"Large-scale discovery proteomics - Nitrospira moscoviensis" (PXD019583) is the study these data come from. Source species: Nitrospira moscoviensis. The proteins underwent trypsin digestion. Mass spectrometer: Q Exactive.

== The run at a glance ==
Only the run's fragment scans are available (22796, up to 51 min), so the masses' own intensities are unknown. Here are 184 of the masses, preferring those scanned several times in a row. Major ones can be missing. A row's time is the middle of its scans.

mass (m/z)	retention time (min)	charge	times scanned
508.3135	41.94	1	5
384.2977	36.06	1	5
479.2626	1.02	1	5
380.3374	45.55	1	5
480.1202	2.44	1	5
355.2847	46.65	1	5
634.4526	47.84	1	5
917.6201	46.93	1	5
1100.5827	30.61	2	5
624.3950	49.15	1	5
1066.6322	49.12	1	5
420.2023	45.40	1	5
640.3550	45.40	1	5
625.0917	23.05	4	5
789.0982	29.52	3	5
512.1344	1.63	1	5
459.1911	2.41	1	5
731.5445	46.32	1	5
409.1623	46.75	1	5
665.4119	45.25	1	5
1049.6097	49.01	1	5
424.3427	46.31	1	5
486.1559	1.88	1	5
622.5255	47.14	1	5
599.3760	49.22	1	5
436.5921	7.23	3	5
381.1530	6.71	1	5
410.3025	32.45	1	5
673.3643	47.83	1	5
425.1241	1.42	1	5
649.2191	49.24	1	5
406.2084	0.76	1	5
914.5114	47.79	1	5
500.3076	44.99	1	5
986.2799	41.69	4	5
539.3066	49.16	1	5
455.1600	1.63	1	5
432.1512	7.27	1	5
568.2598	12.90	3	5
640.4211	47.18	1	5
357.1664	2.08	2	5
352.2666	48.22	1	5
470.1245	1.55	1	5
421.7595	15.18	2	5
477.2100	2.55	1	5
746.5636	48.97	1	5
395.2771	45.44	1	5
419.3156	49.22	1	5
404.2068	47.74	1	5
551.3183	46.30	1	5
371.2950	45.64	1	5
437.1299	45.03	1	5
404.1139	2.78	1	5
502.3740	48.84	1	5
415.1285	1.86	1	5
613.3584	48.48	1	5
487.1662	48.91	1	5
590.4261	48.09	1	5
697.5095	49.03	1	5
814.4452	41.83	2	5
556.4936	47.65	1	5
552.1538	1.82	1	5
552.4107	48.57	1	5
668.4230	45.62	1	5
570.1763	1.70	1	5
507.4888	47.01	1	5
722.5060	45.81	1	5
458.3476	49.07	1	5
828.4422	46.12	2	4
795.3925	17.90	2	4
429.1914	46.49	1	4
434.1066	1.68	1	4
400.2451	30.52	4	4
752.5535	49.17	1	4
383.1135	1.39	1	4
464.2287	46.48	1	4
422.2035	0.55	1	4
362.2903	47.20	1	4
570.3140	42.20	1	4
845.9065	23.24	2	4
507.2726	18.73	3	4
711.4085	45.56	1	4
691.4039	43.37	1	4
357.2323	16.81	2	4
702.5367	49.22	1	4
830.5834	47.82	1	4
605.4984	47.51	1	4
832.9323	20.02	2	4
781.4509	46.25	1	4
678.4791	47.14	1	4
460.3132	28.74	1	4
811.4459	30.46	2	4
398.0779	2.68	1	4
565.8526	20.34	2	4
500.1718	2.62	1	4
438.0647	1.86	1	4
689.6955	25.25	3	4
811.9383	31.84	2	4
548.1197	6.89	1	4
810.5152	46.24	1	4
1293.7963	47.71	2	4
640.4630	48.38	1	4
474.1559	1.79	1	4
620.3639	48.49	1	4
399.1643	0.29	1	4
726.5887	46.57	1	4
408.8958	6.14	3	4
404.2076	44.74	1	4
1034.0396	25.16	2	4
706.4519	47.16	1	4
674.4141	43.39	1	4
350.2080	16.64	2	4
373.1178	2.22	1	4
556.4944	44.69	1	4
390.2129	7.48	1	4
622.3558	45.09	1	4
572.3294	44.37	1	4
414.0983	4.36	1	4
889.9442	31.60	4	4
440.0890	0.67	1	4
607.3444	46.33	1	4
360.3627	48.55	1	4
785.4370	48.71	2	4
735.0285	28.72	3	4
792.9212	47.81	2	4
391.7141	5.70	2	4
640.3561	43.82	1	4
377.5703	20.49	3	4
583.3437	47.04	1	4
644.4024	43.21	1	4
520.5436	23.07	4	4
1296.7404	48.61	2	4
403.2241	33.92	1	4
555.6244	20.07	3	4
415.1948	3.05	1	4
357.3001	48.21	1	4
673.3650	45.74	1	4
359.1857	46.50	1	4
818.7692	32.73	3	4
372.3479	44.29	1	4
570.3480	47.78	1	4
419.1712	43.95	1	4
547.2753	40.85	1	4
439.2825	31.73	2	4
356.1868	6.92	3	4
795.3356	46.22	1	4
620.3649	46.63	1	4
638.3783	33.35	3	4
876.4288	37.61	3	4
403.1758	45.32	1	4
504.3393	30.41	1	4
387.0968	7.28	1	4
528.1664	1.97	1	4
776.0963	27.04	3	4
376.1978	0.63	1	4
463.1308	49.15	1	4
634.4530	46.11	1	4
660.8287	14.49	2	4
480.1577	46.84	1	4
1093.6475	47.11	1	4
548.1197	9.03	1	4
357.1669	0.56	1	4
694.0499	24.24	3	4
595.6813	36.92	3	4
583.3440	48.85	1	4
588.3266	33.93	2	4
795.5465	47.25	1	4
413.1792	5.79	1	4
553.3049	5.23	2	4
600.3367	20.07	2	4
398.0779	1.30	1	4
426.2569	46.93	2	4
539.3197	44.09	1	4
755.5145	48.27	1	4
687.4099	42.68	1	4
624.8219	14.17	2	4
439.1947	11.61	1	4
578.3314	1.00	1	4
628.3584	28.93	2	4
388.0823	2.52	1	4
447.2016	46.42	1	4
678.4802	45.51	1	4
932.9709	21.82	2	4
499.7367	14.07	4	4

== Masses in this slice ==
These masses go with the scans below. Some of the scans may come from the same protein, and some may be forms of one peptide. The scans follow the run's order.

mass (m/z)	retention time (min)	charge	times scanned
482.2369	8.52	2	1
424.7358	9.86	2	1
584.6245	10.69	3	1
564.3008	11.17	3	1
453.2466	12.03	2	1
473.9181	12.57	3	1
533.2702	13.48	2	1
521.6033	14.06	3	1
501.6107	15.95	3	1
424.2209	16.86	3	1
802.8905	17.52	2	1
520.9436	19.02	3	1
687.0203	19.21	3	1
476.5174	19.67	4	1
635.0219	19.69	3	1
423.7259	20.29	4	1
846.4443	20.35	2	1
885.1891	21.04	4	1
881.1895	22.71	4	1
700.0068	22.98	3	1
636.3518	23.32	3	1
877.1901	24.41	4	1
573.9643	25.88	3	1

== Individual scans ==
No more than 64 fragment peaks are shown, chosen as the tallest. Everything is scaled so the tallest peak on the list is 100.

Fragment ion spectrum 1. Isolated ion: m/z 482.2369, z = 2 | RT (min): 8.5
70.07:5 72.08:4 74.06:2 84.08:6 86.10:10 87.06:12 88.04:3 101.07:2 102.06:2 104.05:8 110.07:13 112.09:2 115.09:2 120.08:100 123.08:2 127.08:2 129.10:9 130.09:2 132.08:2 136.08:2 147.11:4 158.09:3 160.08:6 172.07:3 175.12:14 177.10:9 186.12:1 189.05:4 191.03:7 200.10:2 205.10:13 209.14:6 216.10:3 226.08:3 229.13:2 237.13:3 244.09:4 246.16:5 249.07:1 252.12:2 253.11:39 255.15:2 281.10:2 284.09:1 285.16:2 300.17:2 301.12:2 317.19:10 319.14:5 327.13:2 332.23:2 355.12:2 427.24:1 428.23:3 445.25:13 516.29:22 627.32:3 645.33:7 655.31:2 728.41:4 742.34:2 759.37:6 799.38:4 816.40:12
Interpreted peaks: 175.12 -> y1, 246.16 -> y2, 317.19 -> y3, 445.25 -> y4, 516.29 -> y5, 645.33 -> y6, 759.37 -> y7, 816.40 -> y8, 205.10 -> b2, 319.14 -> b3, 158.09 -> y1-NH3, 229.13 -> y2-NH3, 300.17 -> y3-NH3, 427.24 -> y4-H2O, 428.23 -> y4-NH3, 627.32 -> y6-H2O, 742.34 -> y7-NH3, 799.38 -> y8-NH3, 177.10 -> a2, 172.07 -> int(GN), 200.10 -> int(AQ), 216.10 -> int(NE-CO), 226.08 -> int(NE-H2O), 244.09 -> int(NE), 301.12 -> int(GNE), 87.06 -> N immonium, 101.07 -> Q immonium, 102.06 -> E immonium, 112.09 -> R-NH3 immonium, 120.08 -> F immonium
Likeliest peptide: FGNEAQAAR
Assignment confidence: confident

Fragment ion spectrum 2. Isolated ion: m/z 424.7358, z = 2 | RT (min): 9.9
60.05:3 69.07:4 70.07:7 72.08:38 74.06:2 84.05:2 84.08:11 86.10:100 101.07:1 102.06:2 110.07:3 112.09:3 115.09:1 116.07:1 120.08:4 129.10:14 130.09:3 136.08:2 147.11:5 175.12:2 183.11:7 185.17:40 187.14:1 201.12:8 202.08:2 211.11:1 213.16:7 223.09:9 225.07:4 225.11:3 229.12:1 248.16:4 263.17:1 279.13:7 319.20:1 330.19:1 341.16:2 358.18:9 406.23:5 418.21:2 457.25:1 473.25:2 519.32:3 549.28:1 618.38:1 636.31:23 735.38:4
Interpreted peaks: 279.13 -> y2, 549.28 -> y4, 636.31 -> y5, 735.38 -> y6, 213.16 -> b2, 418.21 -> y3-NH3, 185.17 -> a2, 202.08 -> int(SN), 358.18 -> int(SNR), 457.25 -> int(VSNR), 60.05 -> S immonium, 70.07 -> P immonium, 72.08 -> V immonium, 86.10 -> L/I immonium, 112.09 -> R-NH3 immonium, 136.08 -> Y immonium
Likeliest peptide: IVSNRPY
Assignment confidence: probable

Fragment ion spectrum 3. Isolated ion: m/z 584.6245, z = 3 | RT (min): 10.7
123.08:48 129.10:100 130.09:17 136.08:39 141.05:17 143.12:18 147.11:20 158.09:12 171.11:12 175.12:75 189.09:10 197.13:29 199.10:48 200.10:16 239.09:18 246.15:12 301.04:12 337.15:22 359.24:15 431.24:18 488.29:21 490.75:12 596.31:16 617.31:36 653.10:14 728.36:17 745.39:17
Interpreted peaks: no ion series assigned
Likeliest peptide: no confident match

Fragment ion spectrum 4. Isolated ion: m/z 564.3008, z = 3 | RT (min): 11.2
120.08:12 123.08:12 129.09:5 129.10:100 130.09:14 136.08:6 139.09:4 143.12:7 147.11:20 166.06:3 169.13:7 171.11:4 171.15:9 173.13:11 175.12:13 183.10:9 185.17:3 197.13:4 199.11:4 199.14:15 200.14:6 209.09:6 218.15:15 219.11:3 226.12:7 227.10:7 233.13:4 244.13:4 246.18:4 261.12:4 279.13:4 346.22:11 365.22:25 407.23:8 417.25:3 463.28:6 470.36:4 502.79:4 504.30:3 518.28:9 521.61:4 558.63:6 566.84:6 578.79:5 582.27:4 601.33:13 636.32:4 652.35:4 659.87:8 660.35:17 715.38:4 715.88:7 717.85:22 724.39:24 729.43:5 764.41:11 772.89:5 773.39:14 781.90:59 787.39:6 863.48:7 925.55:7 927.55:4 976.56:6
Interpreted peaks: 147.11 -> y1, 407.23 -> y3, 764.41 -> y6, 863.48 -> y7, 976.56 -> y8, 566.84 -> y9++, 659.87 -> y11++, 724.39 -> y12++, 781.90 -> y13++, 244.13 -> b2, 772.89 -> b13++, 129.10 -> y1-H2O, 130.09 -> y1-NH3, 660.35 -> y5-NH3, 715.38 -> y12-H2O++, 715.88 -> y12-NH3++, 773.39 -> y13-NH3++, 226.12 -> b2-H2O, 227.10 -> b2-NH3, 558.63 -> prec-NH3+++, 136.08 -> Y immonium
Likeliest peptide: KDEADRIVSNRPYK
Assignment confidence: confident

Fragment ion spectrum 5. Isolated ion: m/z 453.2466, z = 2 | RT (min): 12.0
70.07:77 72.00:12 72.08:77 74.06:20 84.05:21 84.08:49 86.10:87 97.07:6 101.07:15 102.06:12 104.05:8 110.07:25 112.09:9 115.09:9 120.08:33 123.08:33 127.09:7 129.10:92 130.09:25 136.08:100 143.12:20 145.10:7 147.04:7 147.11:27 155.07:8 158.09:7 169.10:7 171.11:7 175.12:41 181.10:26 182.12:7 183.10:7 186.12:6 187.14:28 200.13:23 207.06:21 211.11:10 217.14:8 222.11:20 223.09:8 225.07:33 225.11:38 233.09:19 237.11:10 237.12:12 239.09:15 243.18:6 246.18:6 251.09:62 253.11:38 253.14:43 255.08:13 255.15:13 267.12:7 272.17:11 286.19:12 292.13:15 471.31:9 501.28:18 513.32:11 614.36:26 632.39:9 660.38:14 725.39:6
Interpreted peaks: 175.12 -> y1, 272.17 -> y2, 501.28 -> y4, 614.36 -> y5, 292.13 -> b2, 158.09 -> y1-NH3, 255.15 -> y2-NH3, 725.39 -> y6-NH3, 70.07 -> P immonium, 74.06 -> T immonium, 84.05 -> Q-NH3 immonium, 86.10 -> L/I immonium, 101.07 -> Q immonium, 112.09 -> R-NH3 immonium, 136.08 -> Y immonium
Likeliest peptide: YQITQPR
Assignment confidence: probable

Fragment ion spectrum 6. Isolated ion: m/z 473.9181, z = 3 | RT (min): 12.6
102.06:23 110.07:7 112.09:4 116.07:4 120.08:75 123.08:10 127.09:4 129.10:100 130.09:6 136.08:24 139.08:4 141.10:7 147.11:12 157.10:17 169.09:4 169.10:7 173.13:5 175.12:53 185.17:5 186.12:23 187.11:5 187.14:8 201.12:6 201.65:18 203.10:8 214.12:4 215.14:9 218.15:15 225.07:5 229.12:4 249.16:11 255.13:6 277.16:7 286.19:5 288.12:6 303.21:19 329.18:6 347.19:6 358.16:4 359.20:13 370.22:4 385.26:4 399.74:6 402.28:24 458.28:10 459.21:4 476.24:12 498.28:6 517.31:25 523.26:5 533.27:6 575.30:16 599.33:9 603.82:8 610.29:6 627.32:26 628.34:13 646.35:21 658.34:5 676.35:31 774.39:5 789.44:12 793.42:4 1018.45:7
Interpreted peaks: 175.12 -> y1, 303.21 -> y2, 402.28 -> y3, 201.65 -> y3++, 517.31 -> y4, 646.35 -> y5, 793.42 -> y6, 603.82 -> y9++, 214.12 -> b2, 370.22 -> b3, 498.28 -> b4, 627.32 -> b5, 774.39 -> b6, 286.19 -> y2-NH3, 385.26 -> y3-NH3, 628.34 -> y5-H2O, 610.29 -> b5-NH3, 186.12 -> a2, 599.33 -> a5, 102.06 -> E immonium, 112.09 -> R-NH3 immonium, 120.08 -> F immonium
Likeliest peptide: NVRQEFEDVKR
Assignment confidence: confident

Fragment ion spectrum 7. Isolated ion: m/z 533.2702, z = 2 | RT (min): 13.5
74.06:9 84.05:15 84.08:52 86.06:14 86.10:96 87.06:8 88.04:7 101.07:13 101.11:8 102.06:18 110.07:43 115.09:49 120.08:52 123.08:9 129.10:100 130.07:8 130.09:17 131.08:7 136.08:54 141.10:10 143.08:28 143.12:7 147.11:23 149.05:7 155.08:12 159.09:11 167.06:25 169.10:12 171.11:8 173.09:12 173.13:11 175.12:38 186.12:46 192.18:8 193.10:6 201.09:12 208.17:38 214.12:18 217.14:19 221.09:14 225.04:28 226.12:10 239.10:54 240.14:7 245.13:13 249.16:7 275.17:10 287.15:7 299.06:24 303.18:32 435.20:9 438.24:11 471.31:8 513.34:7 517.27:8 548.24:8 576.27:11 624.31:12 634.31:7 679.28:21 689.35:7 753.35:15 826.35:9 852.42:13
Interpreted peaks: 175.12 -> y1, 303.18 -> y2, 576.27 -> y5, 689.35 -> y6, 852.42 -> y7, 214.12 -> b2, 87.06 -> a1, 186.12 -> a2, 84.05 -> Q-NH3 immonium, 86.10 -> L/I immonium, 88.04 -> D immonium, 101.07 -> Q immonium, 136.08 -> Y immonium
Likeliest peptide: NVYLSADQR
Assignment confidence: confident

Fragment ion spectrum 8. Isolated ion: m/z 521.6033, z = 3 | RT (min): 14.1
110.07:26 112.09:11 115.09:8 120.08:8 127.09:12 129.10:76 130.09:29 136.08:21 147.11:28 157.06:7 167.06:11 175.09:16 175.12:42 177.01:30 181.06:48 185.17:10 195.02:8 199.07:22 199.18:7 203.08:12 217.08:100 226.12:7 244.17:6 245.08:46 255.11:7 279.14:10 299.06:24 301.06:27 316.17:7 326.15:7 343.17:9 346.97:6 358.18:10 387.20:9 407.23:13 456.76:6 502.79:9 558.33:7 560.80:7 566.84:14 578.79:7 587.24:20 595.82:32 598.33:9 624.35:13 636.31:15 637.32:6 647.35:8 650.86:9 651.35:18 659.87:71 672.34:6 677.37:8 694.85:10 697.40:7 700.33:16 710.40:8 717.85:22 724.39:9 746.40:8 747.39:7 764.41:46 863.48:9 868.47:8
Relative to scan 4, the neutral mass is about 128.09 Da lighter. The peaks in common include scan 4's y1, y3, y6, y7, y9++, y11++ and y12++.
Interpreted peaks: 147.11 -> y1, 407.23 -> y3, 677.37 -> y5, 764.41 -> y6, 863.48 -> y7, 566.84 -> y9++, 624.35 -> y10++, 659.87 -> y11++, 724.39 -> y12++, 245.08 -> b2, 587.24 -> b5, 700.33 -> b6, 578.79 -> b10++, 129.10 -> y1-H2O, 130.09 -> y1-NH3, 746.40 -> y6-H2O, 558.33 -> y9-NH3++, 650.86 -> y11-H2O++, 651.35 -> y11-NH3++, 217.08 -> a2, 672.34 -> a6, 343.17 -> int(ADR), 358.18 -> int(SNR), 112.09 -> R-NH3 immonium, 136.08 -> Y immonium
Likeliest peptide: DEADRIVSNRPYK
Assignment confidence: confident

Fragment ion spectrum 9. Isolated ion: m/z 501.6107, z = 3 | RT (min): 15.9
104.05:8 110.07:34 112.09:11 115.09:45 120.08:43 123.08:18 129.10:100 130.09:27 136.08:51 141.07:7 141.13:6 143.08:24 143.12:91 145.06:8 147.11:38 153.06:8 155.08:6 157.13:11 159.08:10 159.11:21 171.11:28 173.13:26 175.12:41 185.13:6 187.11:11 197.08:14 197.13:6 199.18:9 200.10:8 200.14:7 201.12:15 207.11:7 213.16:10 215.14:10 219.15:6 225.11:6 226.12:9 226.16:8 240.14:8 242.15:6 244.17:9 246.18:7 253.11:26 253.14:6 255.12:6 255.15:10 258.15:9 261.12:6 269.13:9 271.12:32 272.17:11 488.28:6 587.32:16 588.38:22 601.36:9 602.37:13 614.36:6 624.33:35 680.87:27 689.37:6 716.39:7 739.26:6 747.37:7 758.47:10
Compared with scan 5, this peptide measures about 597.33 Da heavier. Recurring here: scan 5's y1, y2 and y5.
Interpreted peaks: 175.12 -> y1, 272.17 -> y2, 614.36 -> y5, 624.33 -> y10++, 680.87 -> y11++, 716.39 -> y12++, 143.08 -> b2, 255.15 -> y2-NH3, 115.09 -> a2, 242.15 -> int(ALG), 112.09 -> R-NH3 immonium, 136.08 -> Y immonium
Likeliest peptide: AALGERYQITQPR
Assignment confidence: confident

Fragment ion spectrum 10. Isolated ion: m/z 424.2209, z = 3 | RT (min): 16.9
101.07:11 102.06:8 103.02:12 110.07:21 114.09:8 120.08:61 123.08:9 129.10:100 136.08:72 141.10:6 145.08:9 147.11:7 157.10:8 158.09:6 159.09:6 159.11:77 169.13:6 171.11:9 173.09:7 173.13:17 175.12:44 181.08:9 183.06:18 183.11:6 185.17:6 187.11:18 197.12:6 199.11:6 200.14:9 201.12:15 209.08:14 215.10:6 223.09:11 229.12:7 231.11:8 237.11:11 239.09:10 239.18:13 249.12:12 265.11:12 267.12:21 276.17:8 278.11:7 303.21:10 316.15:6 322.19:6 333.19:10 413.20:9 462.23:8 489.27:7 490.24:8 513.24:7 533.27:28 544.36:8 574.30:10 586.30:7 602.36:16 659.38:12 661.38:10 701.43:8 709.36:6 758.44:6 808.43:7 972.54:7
Interpreted peaks: 175.12 -> y1, 333.19 -> y3, 462.23 -> y4, 533.27 -> y5, 808.43 -> y7, 187.11 -> b2, 316.15 -> b3, 158.09 -> y1-NH3, 159.11 -> a2, 102.06 -> E immonium, 120.08 -> F immonium
Likeliest peptide: SVEFFKAEASR
Assignment confidence: confident
Probably mixed in: PTVDVVDLQKR (3+, m/z 423.91): 199.11 -> b2, 303.21 -> y2, 413.20 -> b4, 544.36 -> y4, 659.38 -> y5, 972.54 -> y8

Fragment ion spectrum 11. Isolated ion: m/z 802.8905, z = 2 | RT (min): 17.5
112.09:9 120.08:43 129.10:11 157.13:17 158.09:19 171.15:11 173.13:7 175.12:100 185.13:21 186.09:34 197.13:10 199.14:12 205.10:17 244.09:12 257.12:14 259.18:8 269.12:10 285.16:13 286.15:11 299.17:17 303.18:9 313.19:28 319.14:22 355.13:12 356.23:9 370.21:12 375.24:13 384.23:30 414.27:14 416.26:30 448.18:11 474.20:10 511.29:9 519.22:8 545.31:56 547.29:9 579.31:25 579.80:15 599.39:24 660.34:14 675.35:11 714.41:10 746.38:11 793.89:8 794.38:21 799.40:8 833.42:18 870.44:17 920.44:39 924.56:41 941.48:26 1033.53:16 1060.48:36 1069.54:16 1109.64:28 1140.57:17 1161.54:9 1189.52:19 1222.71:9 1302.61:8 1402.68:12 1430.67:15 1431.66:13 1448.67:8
Compared with scan 1, the neutral mass is about 641.31 Da heavier. Recurring here: that scan's b2, b3 and y1.
Interpreted peaks: 175.12 -> y1, 303.18 -> y2, 416.26 -> y3, 545.31 -> y4, 660.34 -> y5, 579.31 -> y10++, 205.10 -> b2, 319.14 -> b3, 448.18 -> b4, 519.22 -> b5, 1060.48 -> b10, 1189.52 -> b11, 1302.61 -> b12, 1430.67 -> b13, 158.09 -> y1-NH3, 286.15 -> y2-NH3, 799.40 -> y6-NH3, 870.44 -> y7-NH3, 941.48 -> y8-NH3, 1069.54 -> y9-NH3, 1140.57 -> y10-NH3, 1161.54 -> a11, 1402.68 -> a13, 793.89 -> prec-H2O++, 794.38 -> prec-NH3++, 244.09 -> int(NE), 112.09 -> R-NH3 immonium, 120.08 -> F immonium
Likeliest peptide: FGNEAQAARDELQR
Assignment confidence: probable
Probably mixed in: VVNAIGQPIDGKGPIK (2+, m/z 803.47): 199.14 -> b2, 313.19 -> b3, 384.23 -> b4, 414.27 -> y4, 599.39 -> y6, 714.41 -> y7, 924.56 -> y9, 1109.64 -> y11, 1222.71 -> y12

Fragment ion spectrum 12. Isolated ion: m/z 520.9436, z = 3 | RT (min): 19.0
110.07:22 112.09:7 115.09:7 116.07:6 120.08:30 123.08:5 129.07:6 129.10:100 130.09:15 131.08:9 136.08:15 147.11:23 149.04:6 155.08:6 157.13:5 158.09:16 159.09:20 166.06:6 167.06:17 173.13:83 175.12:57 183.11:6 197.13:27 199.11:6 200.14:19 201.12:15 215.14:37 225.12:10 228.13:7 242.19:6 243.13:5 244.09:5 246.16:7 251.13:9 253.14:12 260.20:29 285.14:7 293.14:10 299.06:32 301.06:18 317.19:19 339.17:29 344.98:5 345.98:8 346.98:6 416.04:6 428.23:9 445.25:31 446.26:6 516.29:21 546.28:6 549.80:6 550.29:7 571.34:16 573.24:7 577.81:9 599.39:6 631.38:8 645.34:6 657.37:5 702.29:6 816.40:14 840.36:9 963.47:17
Compared with scan 1, this peptide measures about 597.35 Da heavier. Recurring here: scan 1's y1, y2, y3, y4, y5, y6 and y8.
Interpreted peaks: 175.12 -> y1, 246.16 -> y2, 317.19 -> y3, 445.25 -> y4, 516.29 -> y5, 645.34 -> y6, 816.40 -> y8, 963.47 -> y9, 546.28 -> y10++, 243.13 -> b2, 158.09 -> y1-NH3, 428.23 -> y4-NH3, 225.12 -> b2-H2O, 339.17 -> b3-H2O, 215.14 -> a2, 112.09 -> R-NH3 immonium, 120.08 -> F immonium
Likeliest peptide: ELNLKFGNEAQAAR
Assignment confidence: confident

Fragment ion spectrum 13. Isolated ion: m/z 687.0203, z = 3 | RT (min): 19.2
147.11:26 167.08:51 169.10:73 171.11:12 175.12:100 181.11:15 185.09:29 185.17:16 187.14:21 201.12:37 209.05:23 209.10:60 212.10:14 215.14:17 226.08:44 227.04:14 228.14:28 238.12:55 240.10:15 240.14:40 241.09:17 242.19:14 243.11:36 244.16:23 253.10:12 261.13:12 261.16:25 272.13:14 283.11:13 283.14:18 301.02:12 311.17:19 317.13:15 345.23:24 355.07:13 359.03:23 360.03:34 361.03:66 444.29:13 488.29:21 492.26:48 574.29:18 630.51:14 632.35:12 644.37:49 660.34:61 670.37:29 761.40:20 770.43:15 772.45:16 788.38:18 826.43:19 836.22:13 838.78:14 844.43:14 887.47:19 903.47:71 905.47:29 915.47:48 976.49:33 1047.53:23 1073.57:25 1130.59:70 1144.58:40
Interpreted peaks: 147.11 -> y1, 261.16 -> y2, 488.29 -> y4, 761.40 -> y7, 976.49 -> y10, 1047.53 -> y11, 1144.58 -> y12, 209.10 -> b2, 492.26 -> b5, 660.34 -> b7, 844.43 -> b9, 915.47 -> b10, 181.11 -> a2, 887.47 -> a10, 240.14 -> int(APA), 311.17 -> int(APAA), 317.13 -> int(AMN)
Likeliest peptide: HAPSVPAPSAPAAGSAAMNINK
Assignment confidence: confident

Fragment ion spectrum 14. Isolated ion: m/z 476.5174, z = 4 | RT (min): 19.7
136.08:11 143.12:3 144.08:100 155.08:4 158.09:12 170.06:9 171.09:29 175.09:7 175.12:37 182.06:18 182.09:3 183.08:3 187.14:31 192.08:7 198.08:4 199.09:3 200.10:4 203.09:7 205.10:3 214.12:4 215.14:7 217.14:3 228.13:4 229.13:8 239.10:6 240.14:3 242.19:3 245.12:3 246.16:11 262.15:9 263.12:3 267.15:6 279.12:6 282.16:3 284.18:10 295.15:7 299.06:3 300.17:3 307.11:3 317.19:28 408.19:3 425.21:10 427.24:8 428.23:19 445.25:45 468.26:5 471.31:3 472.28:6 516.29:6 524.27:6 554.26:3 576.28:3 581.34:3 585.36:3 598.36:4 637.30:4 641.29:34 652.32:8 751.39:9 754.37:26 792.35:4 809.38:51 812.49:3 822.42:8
Against scan 12, the neutral mass is about 342.23 Da heavier. The peaks in common include that scan's y1, y2, y3, y4 and y5. Moved by the same mass: scan 12's b2 to 585.36 (b5 here).
Interpreted peaks: 175.12 -> y1, 246.16 -> y2, 317.19 -> y3, 445.25 -> y4, 516.29 -> y5, 215.14 -> b2, 472.28 -> b4, 585.36 -> b5, 812.49 -> b7, 158.09 -> y1-NH3, 229.13 -> y2-NH3, 300.17 -> y3-NH3, 427.24 -> y4-H2O, 428.23 -> y4-NH3, 284.18 -> b5-H2O++, 187.14 -> a2
Likeliest peptide: TLKELNLKFGNEAQAAR
Assignment confidence: confident

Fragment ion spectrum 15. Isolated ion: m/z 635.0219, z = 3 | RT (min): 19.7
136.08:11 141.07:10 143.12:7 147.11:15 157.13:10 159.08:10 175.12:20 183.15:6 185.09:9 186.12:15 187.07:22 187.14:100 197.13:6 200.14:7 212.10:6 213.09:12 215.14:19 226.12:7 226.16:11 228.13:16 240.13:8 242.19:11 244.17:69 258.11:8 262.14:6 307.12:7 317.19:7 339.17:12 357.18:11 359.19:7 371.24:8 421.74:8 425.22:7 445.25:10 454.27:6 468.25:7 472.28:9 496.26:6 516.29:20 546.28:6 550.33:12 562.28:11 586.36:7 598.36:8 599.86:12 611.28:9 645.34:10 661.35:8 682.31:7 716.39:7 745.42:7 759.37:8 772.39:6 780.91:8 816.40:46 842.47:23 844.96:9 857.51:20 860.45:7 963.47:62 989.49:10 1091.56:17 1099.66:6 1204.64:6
The same neutral mass as scan 14, at another charge and at about the same time. Recurring here: that scan's b2, b4, y1, y3, y4 and y5.
Interpreted peaks: 175.12 -> y1, 317.19 -> y3, 445.25 -> y4, 516.29 -> y5, 645.34 -> y6, 759.37 -> y7, 816.40 -> y8, 963.47 -> y9, 1091.56 -> y10, 546.28 -> y10++, 1204.64 -> y11, 716.39 -> y13++, 780.91 -> y14++, 844.96 -> y15++, 215.14 -> b2, 472.28 -> b4, 772.39 -> y14-NH3++, 197.13 -> b2-H2O, 454.27 -> b4-H2O, 187.14 -> a2, 200.14 -> int(LN-CO), 228.13 -> int(LN), 242.19 -> int(LK), 339.17 -> int(ELN-H2O), 357.18 -> int(ELN)
Likeliest peptide: TLKELNLKFGNEAQAAR
Assignment confidence: confident
Probably mixed in: KVSAVTLTIEAQVGKDDK (3+, m/z 634.69): 147.11 -> y1, 262.14 -> y2, 562.28 -> y5, 586.36 -> b6, 661.35 -> y6, 860.45 -> y8, 989.49 -> y9

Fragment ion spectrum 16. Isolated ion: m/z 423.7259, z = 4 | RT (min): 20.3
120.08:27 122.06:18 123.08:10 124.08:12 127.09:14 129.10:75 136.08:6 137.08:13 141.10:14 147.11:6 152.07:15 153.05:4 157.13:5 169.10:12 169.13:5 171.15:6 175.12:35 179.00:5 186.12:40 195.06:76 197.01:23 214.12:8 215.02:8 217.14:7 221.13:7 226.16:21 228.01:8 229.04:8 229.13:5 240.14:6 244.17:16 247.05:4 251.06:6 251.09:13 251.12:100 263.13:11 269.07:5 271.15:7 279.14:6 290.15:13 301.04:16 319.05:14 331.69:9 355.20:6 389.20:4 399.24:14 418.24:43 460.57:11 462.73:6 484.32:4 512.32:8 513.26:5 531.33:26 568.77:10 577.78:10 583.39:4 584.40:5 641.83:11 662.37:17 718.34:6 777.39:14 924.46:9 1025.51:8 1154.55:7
Interpreted peaks: 175.12 -> y1, 290.15 -> y2, 418.24 -> y3, 531.33 -> y4, 662.37 -> y5, 331.69 -> y5++, 777.39 -> y6, 389.20 -> y6++, 924.46 -> y7, 462.73 -> y7++, 1025.51 -> y8, 513.26 -> y8++, 1154.55 -> y9, 577.78 -> y9++, 641.83 -> y10++, 460.57 -> y11+++, 214.12 -> b2, 568.77 -> y9-H2O++, 186.12 -> a2, 355.20 -> int(PKE), 718.34 -> int(PKETFD), 120.08 -> F immonium
Likeliest peptide: NVVPKETFDMIKDR
Assignment confidence: confident

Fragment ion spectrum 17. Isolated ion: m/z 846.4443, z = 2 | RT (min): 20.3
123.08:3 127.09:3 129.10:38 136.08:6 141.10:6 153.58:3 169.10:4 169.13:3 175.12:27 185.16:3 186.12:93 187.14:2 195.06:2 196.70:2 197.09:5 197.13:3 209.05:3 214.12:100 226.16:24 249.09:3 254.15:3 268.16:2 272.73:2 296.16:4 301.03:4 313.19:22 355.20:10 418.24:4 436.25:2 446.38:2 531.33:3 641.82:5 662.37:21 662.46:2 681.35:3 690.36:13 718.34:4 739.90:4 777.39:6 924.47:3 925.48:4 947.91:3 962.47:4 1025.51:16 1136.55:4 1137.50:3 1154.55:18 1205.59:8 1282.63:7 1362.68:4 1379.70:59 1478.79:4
Same neutral mass as scan 16, at another charge and at about the same time. Recurring here: that scan's y3, y4, y5, y6, y7, y8, y9 and y10++.
Interpreted peaks: 175.12 -> y1, 418.24 -> y3, 531.33 -> y4, 662.37 -> y5, 777.39 -> y6, 924.47 -> y7, 1025.51 -> y8, 1154.55 -> y9, 641.82 -> y10++, 1379.70 -> y11, 690.36 -> y11++, 739.90 -> y12++, 214.12 -> b2, 313.19 -> b3, 1136.55 -> y9-H2O, 1362.68 -> y11-NH3, 681.35 -> y11-H2O++, 197.09 -> b2-NH3, 296.16 -> b3-NH3, 186.12 -> a2, 169.13 -> int(VP-CO), 197.13 -> int(VP), 226.16 -> int(PK), 355.20 -> int(PKE), 718.34 -> int(PKETFD)
Likeliest peptide: NVVPKETFDMIKDR
Assignment confidence: confident

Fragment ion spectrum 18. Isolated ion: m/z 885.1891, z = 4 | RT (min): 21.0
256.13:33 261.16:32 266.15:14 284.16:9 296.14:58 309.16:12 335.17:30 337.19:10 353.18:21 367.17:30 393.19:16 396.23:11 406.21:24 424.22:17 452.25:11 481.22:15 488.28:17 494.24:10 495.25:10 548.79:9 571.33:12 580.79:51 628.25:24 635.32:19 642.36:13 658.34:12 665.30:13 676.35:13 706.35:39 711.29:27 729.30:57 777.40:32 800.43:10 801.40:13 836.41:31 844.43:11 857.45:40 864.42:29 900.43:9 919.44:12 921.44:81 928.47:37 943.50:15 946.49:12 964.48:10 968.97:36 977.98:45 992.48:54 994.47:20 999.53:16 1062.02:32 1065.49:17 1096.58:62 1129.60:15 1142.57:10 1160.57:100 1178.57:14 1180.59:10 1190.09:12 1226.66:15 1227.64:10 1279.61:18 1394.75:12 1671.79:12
Interpreted peaks: 261.16 -> y2, 488.28 -> y4, 635.32 -> y5, 706.35 -> y6, 777.40 -> y7, 864.42 -> y8, 921.44 -> y9, 992.48 -> y10, 1160.57 -> y12, 580.79 -> y12++, 1180.59 -> y25++, 296.14 -> b3, 367.17 -> b4, 481.22 -> b6, 628.25 -> b7, 729.30 -> b8, 1065.49 -> b12, 1178.57 -> b13, 1279.61 -> b14, 1671.79 -> b18, 836.41 -> b18++, 977.98 -> b21++, 1062.02 -> b23++, 642.36 -> y6-CH4SO, 800.43 -> y8-CH4SO, 857.45 -> y9-CH4SO, 999.53 -> y11-CH4SO, 1096.58 -> y12-CH4SO, 1142.57 -> y12-H2O, 548.79 -> y12-CH4SO++, 665.30 -> b8-CH4SO, 711.29 -> b8-H2O, 919.44 -> b20-H2O++, 968.97 -> b21-H2O++, 256.13 -> int(APS), 266.15 -> int(PPA), 284.16 -> int(PSV), 337.19 -> int(PPAA), 353.18 -> int(PAPS), 393.19 -> int(PSHA), 452.25 -> int(PSVPA), 495.25 -> int(PSAPAA)
Likeliest peptide: SHAAGGM[Oxidation]TPPAALTPSHAPSVPAPSAPAAGSAAM[Oxidation]NINK
Assignment confidence: confident

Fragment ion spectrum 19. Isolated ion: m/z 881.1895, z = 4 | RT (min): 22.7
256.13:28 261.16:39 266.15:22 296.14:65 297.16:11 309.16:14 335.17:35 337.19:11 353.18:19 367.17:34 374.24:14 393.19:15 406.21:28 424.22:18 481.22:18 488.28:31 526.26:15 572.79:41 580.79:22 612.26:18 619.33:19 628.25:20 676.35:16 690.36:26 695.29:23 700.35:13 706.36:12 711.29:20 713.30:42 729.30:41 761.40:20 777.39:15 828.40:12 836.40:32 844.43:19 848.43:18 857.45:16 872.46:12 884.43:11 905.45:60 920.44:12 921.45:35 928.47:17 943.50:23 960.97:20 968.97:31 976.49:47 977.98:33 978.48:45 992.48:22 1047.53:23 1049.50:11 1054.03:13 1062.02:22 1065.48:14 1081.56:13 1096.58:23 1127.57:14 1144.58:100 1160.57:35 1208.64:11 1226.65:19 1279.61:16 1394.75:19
Against scan 18, this peptide measures about 16.00 Da lighter. The peaks in common include that scan's b8, b12, b14, b18++, b21++, b23++, y2 and y4. Moved by the same mass: scan 18's y5 to 619.33, y6 to 690.36, y7 to 761.40, y8 to 848.43, y9 to 905.45.
Interpreted peaks: 261.16 -> y2, 374.24 -> y3, 488.28 -> y4, 619.33 -> y5, 690.36 -> y6, 761.40 -> y7, 848.43 -> y8, 905.45 -> y9, 976.49 -> y10, 1047.53 -> y11, 1144.58 -> y12, 572.79 -> y12++, 700.35 -> y15++, 296.14 -> b3, 367.17 -> b4, 481.22 -> b6, 628.25 -> b7, 729.30 -> b8, 1065.48 -> b12, 1279.61 -> b14, 836.40 -> b18++, 977.98 -> b21++, 1062.02 -> b23++, 711.29 -> b8-H2O, 968.97 -> b21-H2O++, 256.13 -> int(APS), 266.15 -> int(PPA), 337.19 -> int(PPAA), 353.18 -> int(PAPS), 393.19 -> int(PSHA), 424.22 -> int(PAPSA), 978.48 -> b21++ 13C
Likeliest peptide: SHAAGGM[Oxidation]TPPAALTPSHAPSVPAPSAPAAGSAAMNINK
Assignment confidence: confident

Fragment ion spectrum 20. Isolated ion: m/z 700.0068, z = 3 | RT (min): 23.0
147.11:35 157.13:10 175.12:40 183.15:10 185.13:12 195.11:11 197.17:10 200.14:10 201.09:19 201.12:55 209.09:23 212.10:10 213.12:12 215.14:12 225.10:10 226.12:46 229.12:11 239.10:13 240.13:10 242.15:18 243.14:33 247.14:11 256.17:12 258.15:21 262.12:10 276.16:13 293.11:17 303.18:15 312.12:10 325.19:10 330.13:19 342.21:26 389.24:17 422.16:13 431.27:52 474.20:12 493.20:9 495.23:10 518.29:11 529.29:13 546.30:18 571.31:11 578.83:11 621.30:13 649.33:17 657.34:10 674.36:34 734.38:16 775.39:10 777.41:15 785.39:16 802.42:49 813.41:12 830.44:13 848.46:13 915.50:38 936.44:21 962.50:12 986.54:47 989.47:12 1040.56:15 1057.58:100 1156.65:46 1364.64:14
Interpreted peaks: 147.11 -> y1, 276.16 -> y2, 389.24 -> y3, 518.29 -> y4, 649.33 -> y5, 777.41 -> y6, 848.46 -> y7, 962.50 -> y8, 1364.64 -> y12, 621.30 -> b5, 734.38 -> b6, 936.44 -> b8, 258.15 -> y2-H2O, 830.44 -> y7-H2O, 989.47 -> b9-H2O, 495.23 -> b9-H2O++
Likeliest peptide: KYEEALSDAENAKMELEK
Assignment confidence: confident

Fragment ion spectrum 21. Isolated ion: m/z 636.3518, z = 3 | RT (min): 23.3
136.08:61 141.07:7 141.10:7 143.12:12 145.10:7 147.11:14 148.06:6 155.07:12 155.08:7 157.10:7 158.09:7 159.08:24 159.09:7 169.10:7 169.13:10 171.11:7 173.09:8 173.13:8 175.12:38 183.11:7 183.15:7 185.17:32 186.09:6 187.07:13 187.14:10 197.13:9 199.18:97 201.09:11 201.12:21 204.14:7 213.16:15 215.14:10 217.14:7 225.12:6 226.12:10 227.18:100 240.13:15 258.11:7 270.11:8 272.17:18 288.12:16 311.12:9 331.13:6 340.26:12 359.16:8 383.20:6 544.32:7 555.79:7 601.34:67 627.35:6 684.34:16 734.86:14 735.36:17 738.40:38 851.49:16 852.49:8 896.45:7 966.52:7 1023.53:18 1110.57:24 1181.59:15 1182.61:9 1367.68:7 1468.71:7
Interpreted peaks: 175.12 -> y1, 544.32 -> y5, 601.34 -> y6, 738.40 -> y7, 851.49 -> y8, 966.52 -> y9, 1023.53 -> y10, 1110.57 -> y11, 555.79 -> y11++, 1367.68 -> y14, 684.34 -> y14++, 1468.71 -> y15, 734.86 -> y15++, 227.18 -> b2, 340.26 -> b3, 158.09 -> y1-NH3, 199.18 -> a2, 141.07 -> int(TG-H2O), 159.08 -> int(TG), 173.09 -> int(EA-CO), 173.13 -> int(VT-CO), 183.11 -> int(VT-H2O), 185.17 -> int(IV-CO), 186.09 -> int(AN), 187.07 -> int(GE), 201.09 -> int(EA), 201.12 -> int(VT), 213.16 -> int(IV), 258.11 -> int(GEA), 270.11 -> int(TGE-H2O), 288.12 -> int(TGE), 331.13 -> int(ASGD), 359.16 -> int(TGEA), 735.36 -> y15++ 13C
Likeliest peptide: ILIVTGEASGDLHGANLAR
Assignment confidence: confident

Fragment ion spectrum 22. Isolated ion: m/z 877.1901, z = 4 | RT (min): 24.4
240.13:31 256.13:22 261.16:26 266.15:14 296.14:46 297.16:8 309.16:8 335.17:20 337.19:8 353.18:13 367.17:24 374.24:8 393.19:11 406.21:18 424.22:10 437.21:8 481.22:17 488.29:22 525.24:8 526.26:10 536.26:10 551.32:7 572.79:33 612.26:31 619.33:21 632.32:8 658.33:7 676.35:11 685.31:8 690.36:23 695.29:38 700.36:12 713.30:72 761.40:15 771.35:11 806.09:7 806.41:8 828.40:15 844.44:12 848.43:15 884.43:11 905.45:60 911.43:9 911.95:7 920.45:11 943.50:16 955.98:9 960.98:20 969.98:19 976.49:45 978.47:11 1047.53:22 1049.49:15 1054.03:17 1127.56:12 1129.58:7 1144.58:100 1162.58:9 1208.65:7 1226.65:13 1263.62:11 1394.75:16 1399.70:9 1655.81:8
Against scan 19, this peptide measures about 16.00 Da lighter. The peaks in common include that scan's y7, y8, y9, y10, y11, y12, y12++ and y15++. Moved by the same mass, divided by the ion's charge: scan 19's b7 to 612.26, b8 to 713.30, b12 to 1049.49, b14 to 1263.62, b18++ to 828.40.
Interpreted peaks: 261.16 -> y2, 374.24 -> y3, 488.29 -> y4, 619.33 -> y5, 690.36 -> y6, 761.40 -> y7, 848.43 -> y8, 905.45 -> y9, 976.49 -> y10, 1047.53 -> y11, 1144.58 -> y12, 572.79 -> y12++, 1399.70 -> y15, 700.36 -> y15++, 296.14 -> b3, 367.17 -> b4, 481.22 -> b6, 612.26 -> b7, 713.30 -> b8, 1049.49 -> b12, 525.24 -> b12++, 1162.58 -> b13, 1263.62 -> b14, 632.32 -> b14++, 1655.81 -> b18, 828.40 -> b18++, 920.45 -> b20++, 969.98 -> b21++, 1054.03 -> b23++, 1127.56 -> y12-NH3, 695.29 -> b8-H2O, 911.43 -> b20-H2O++, 960.98 -> b21-H2O++, 685.31 -> a8, 240.13 -> int(PAA), 256.13 -> int(APS), 266.15 -> int(PPA), 337.19 -> int(PPAA), 353.18 -> int(PAPS), 393.19 -> int(PSHA), 424.22 -> int(PAPSA), 551.32 -> int(PPAALT)
Likeliest peptide: SHAAGGMTPPAALTPSHAPSVPAPSAPAAGSAAMNINK
Assignment confidence: confident

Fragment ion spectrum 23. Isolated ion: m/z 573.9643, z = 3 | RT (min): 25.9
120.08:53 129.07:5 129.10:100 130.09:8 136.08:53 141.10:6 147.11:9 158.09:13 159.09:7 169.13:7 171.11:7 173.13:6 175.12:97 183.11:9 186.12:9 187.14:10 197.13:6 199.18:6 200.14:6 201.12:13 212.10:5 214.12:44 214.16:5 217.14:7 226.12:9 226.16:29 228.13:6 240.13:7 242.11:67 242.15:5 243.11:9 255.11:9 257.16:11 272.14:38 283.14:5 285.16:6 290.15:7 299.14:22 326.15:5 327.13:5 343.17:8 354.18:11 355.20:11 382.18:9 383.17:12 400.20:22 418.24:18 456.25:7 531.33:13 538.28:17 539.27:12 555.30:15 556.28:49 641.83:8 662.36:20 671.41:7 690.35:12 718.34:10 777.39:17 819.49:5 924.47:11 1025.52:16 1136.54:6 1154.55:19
Compared with scan 16, the neutral mass is about 28.00 Da heavier. The peaks in common include that scan's y3, y4, y5, y6, y7, y8, y9 and y10++. Moved by the same mass: that scan's b2 to 242.11.
Interpreted peaks: 175.12 -> y1, 290.15 -> y2, 418.24 -> y3, 531.33 -> y4, 662.36 -> y5, 777.39 -> y6, 924.47 -> y7, 1025.52 -> y8, 1154.55 -> y9, 641.83 -> y10++, 690.35 -> y11++, 242.11 -> b2, 158.09 -> y1-NH3, 272.14 -> y2-H2O, 257.16 -> y4-H2O++, 1136.54 -> y9-H2O, 214.12 -> a2, 169.13 -> int(VP-CO), 197.13 -> int(VP), 226.16 -> int(PK), 355.20 -> int(PKE), 456.25 -> int(PKET), 718.34 -> int(PKETFD), 120.08 -> F immonium
Likeliest peptide: [Formyl]-NVVPKETFDMIKDR
Assignment confidence: probable

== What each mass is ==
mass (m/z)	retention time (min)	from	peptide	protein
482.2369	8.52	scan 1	FGNEAQAAR	Uncharacterized protein (A0A0K2G8V4)
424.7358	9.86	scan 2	IVSNRPY	Uncharacterized protein (A0A0K2G8V4)
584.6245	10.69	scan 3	no label	-
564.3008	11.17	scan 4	KDEADRIVSNRPYK	Uncharacterized protein (A0A0K2G8V4)
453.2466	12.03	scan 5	YQITQPR	htpX
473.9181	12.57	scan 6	NVRQEFEDVKR	Uncharacterized protein (A0A0K2G8V4)
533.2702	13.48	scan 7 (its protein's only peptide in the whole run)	NVYLSADQR	panC (rests on one peptide)
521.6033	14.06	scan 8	DEADRIVSNRPYK	Uncharacterized protein (A0A0K2G8V4)
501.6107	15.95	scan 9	AALGERYQITQPR	htpX
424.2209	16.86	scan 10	SVEFFKAEASR	CopG family transcriptional regulator (A0A0K2GH82)
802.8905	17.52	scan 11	FGNEAQAARDELQR	Uncharacterized protein (A0A0K2G8V4)
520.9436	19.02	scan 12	ELNLKFGNEAQAAR	Uncharacterized protein (A0A0K2G8V4)
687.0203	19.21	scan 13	HAPSVPAPSAPAAGSAAMNINK	Uncharacterized protein (A0A0K2G8V4)
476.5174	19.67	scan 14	TLKELNLKFGNEAQAAR	Uncharacterized protein (A0A0K2G8V4)
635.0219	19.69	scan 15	TLKELNLKFGNEAQAAR	Uncharacterized protein (A0A0K2G8V4)
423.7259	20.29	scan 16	NVVPKETFDMIKDR	Uncharacterized protein (A0A0K2G8V4)
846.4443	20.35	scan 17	NVVPKETFDMIKDR	Uncharacterized protein (A0A0K2G8V4)
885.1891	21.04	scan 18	SHAAGGM[Oxidation]TPPAALTPSHAPSVPAPSAPAAGSAAM[Oxidation]NINK	Uncharacterized protein (A0A0K2G8V4)
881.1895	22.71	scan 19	SHAAGGM[Oxidation]TPPAALTPSHAPSVPAPSAPAAGSAAMNINK	Uncharacterized protein (A0A0K2G8V4)
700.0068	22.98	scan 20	KYEEALSDAENAKMELEK	Uncharacterized protein (A0A0K2G8V4)
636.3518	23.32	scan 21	ILIVTGEASGDLHGANLAR	lpxB
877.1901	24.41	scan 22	SHAAGGMTPPAALTPSHAPSVPAPSAPAAGSAAMNINK	Uncharacterized protein (A0A0K2G8V4)
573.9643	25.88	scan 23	[Formyl]-NVVPKETFDMIKDR	Uncharacterized protein (A0A0K2G8V4)

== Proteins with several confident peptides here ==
- Scans 1, 2, 4, 6, 8, 11, 12, 13, 14, 15, 16, 17, 18, 19, 20, 22 and 23: 12 peptides of Uncharacterized protein (NITMOv2_0954, A0A0K2G8V4). These scans cover residues 24-41, 55-76, 108-118, 138-175, 189-202 and 211-224 of its 229 residues.
- Scans 5 and 9: 2 peptides of Protease HtpX (htpX, A0A0K2G9D3). These scans cover residues 68-80 of its 292 residues.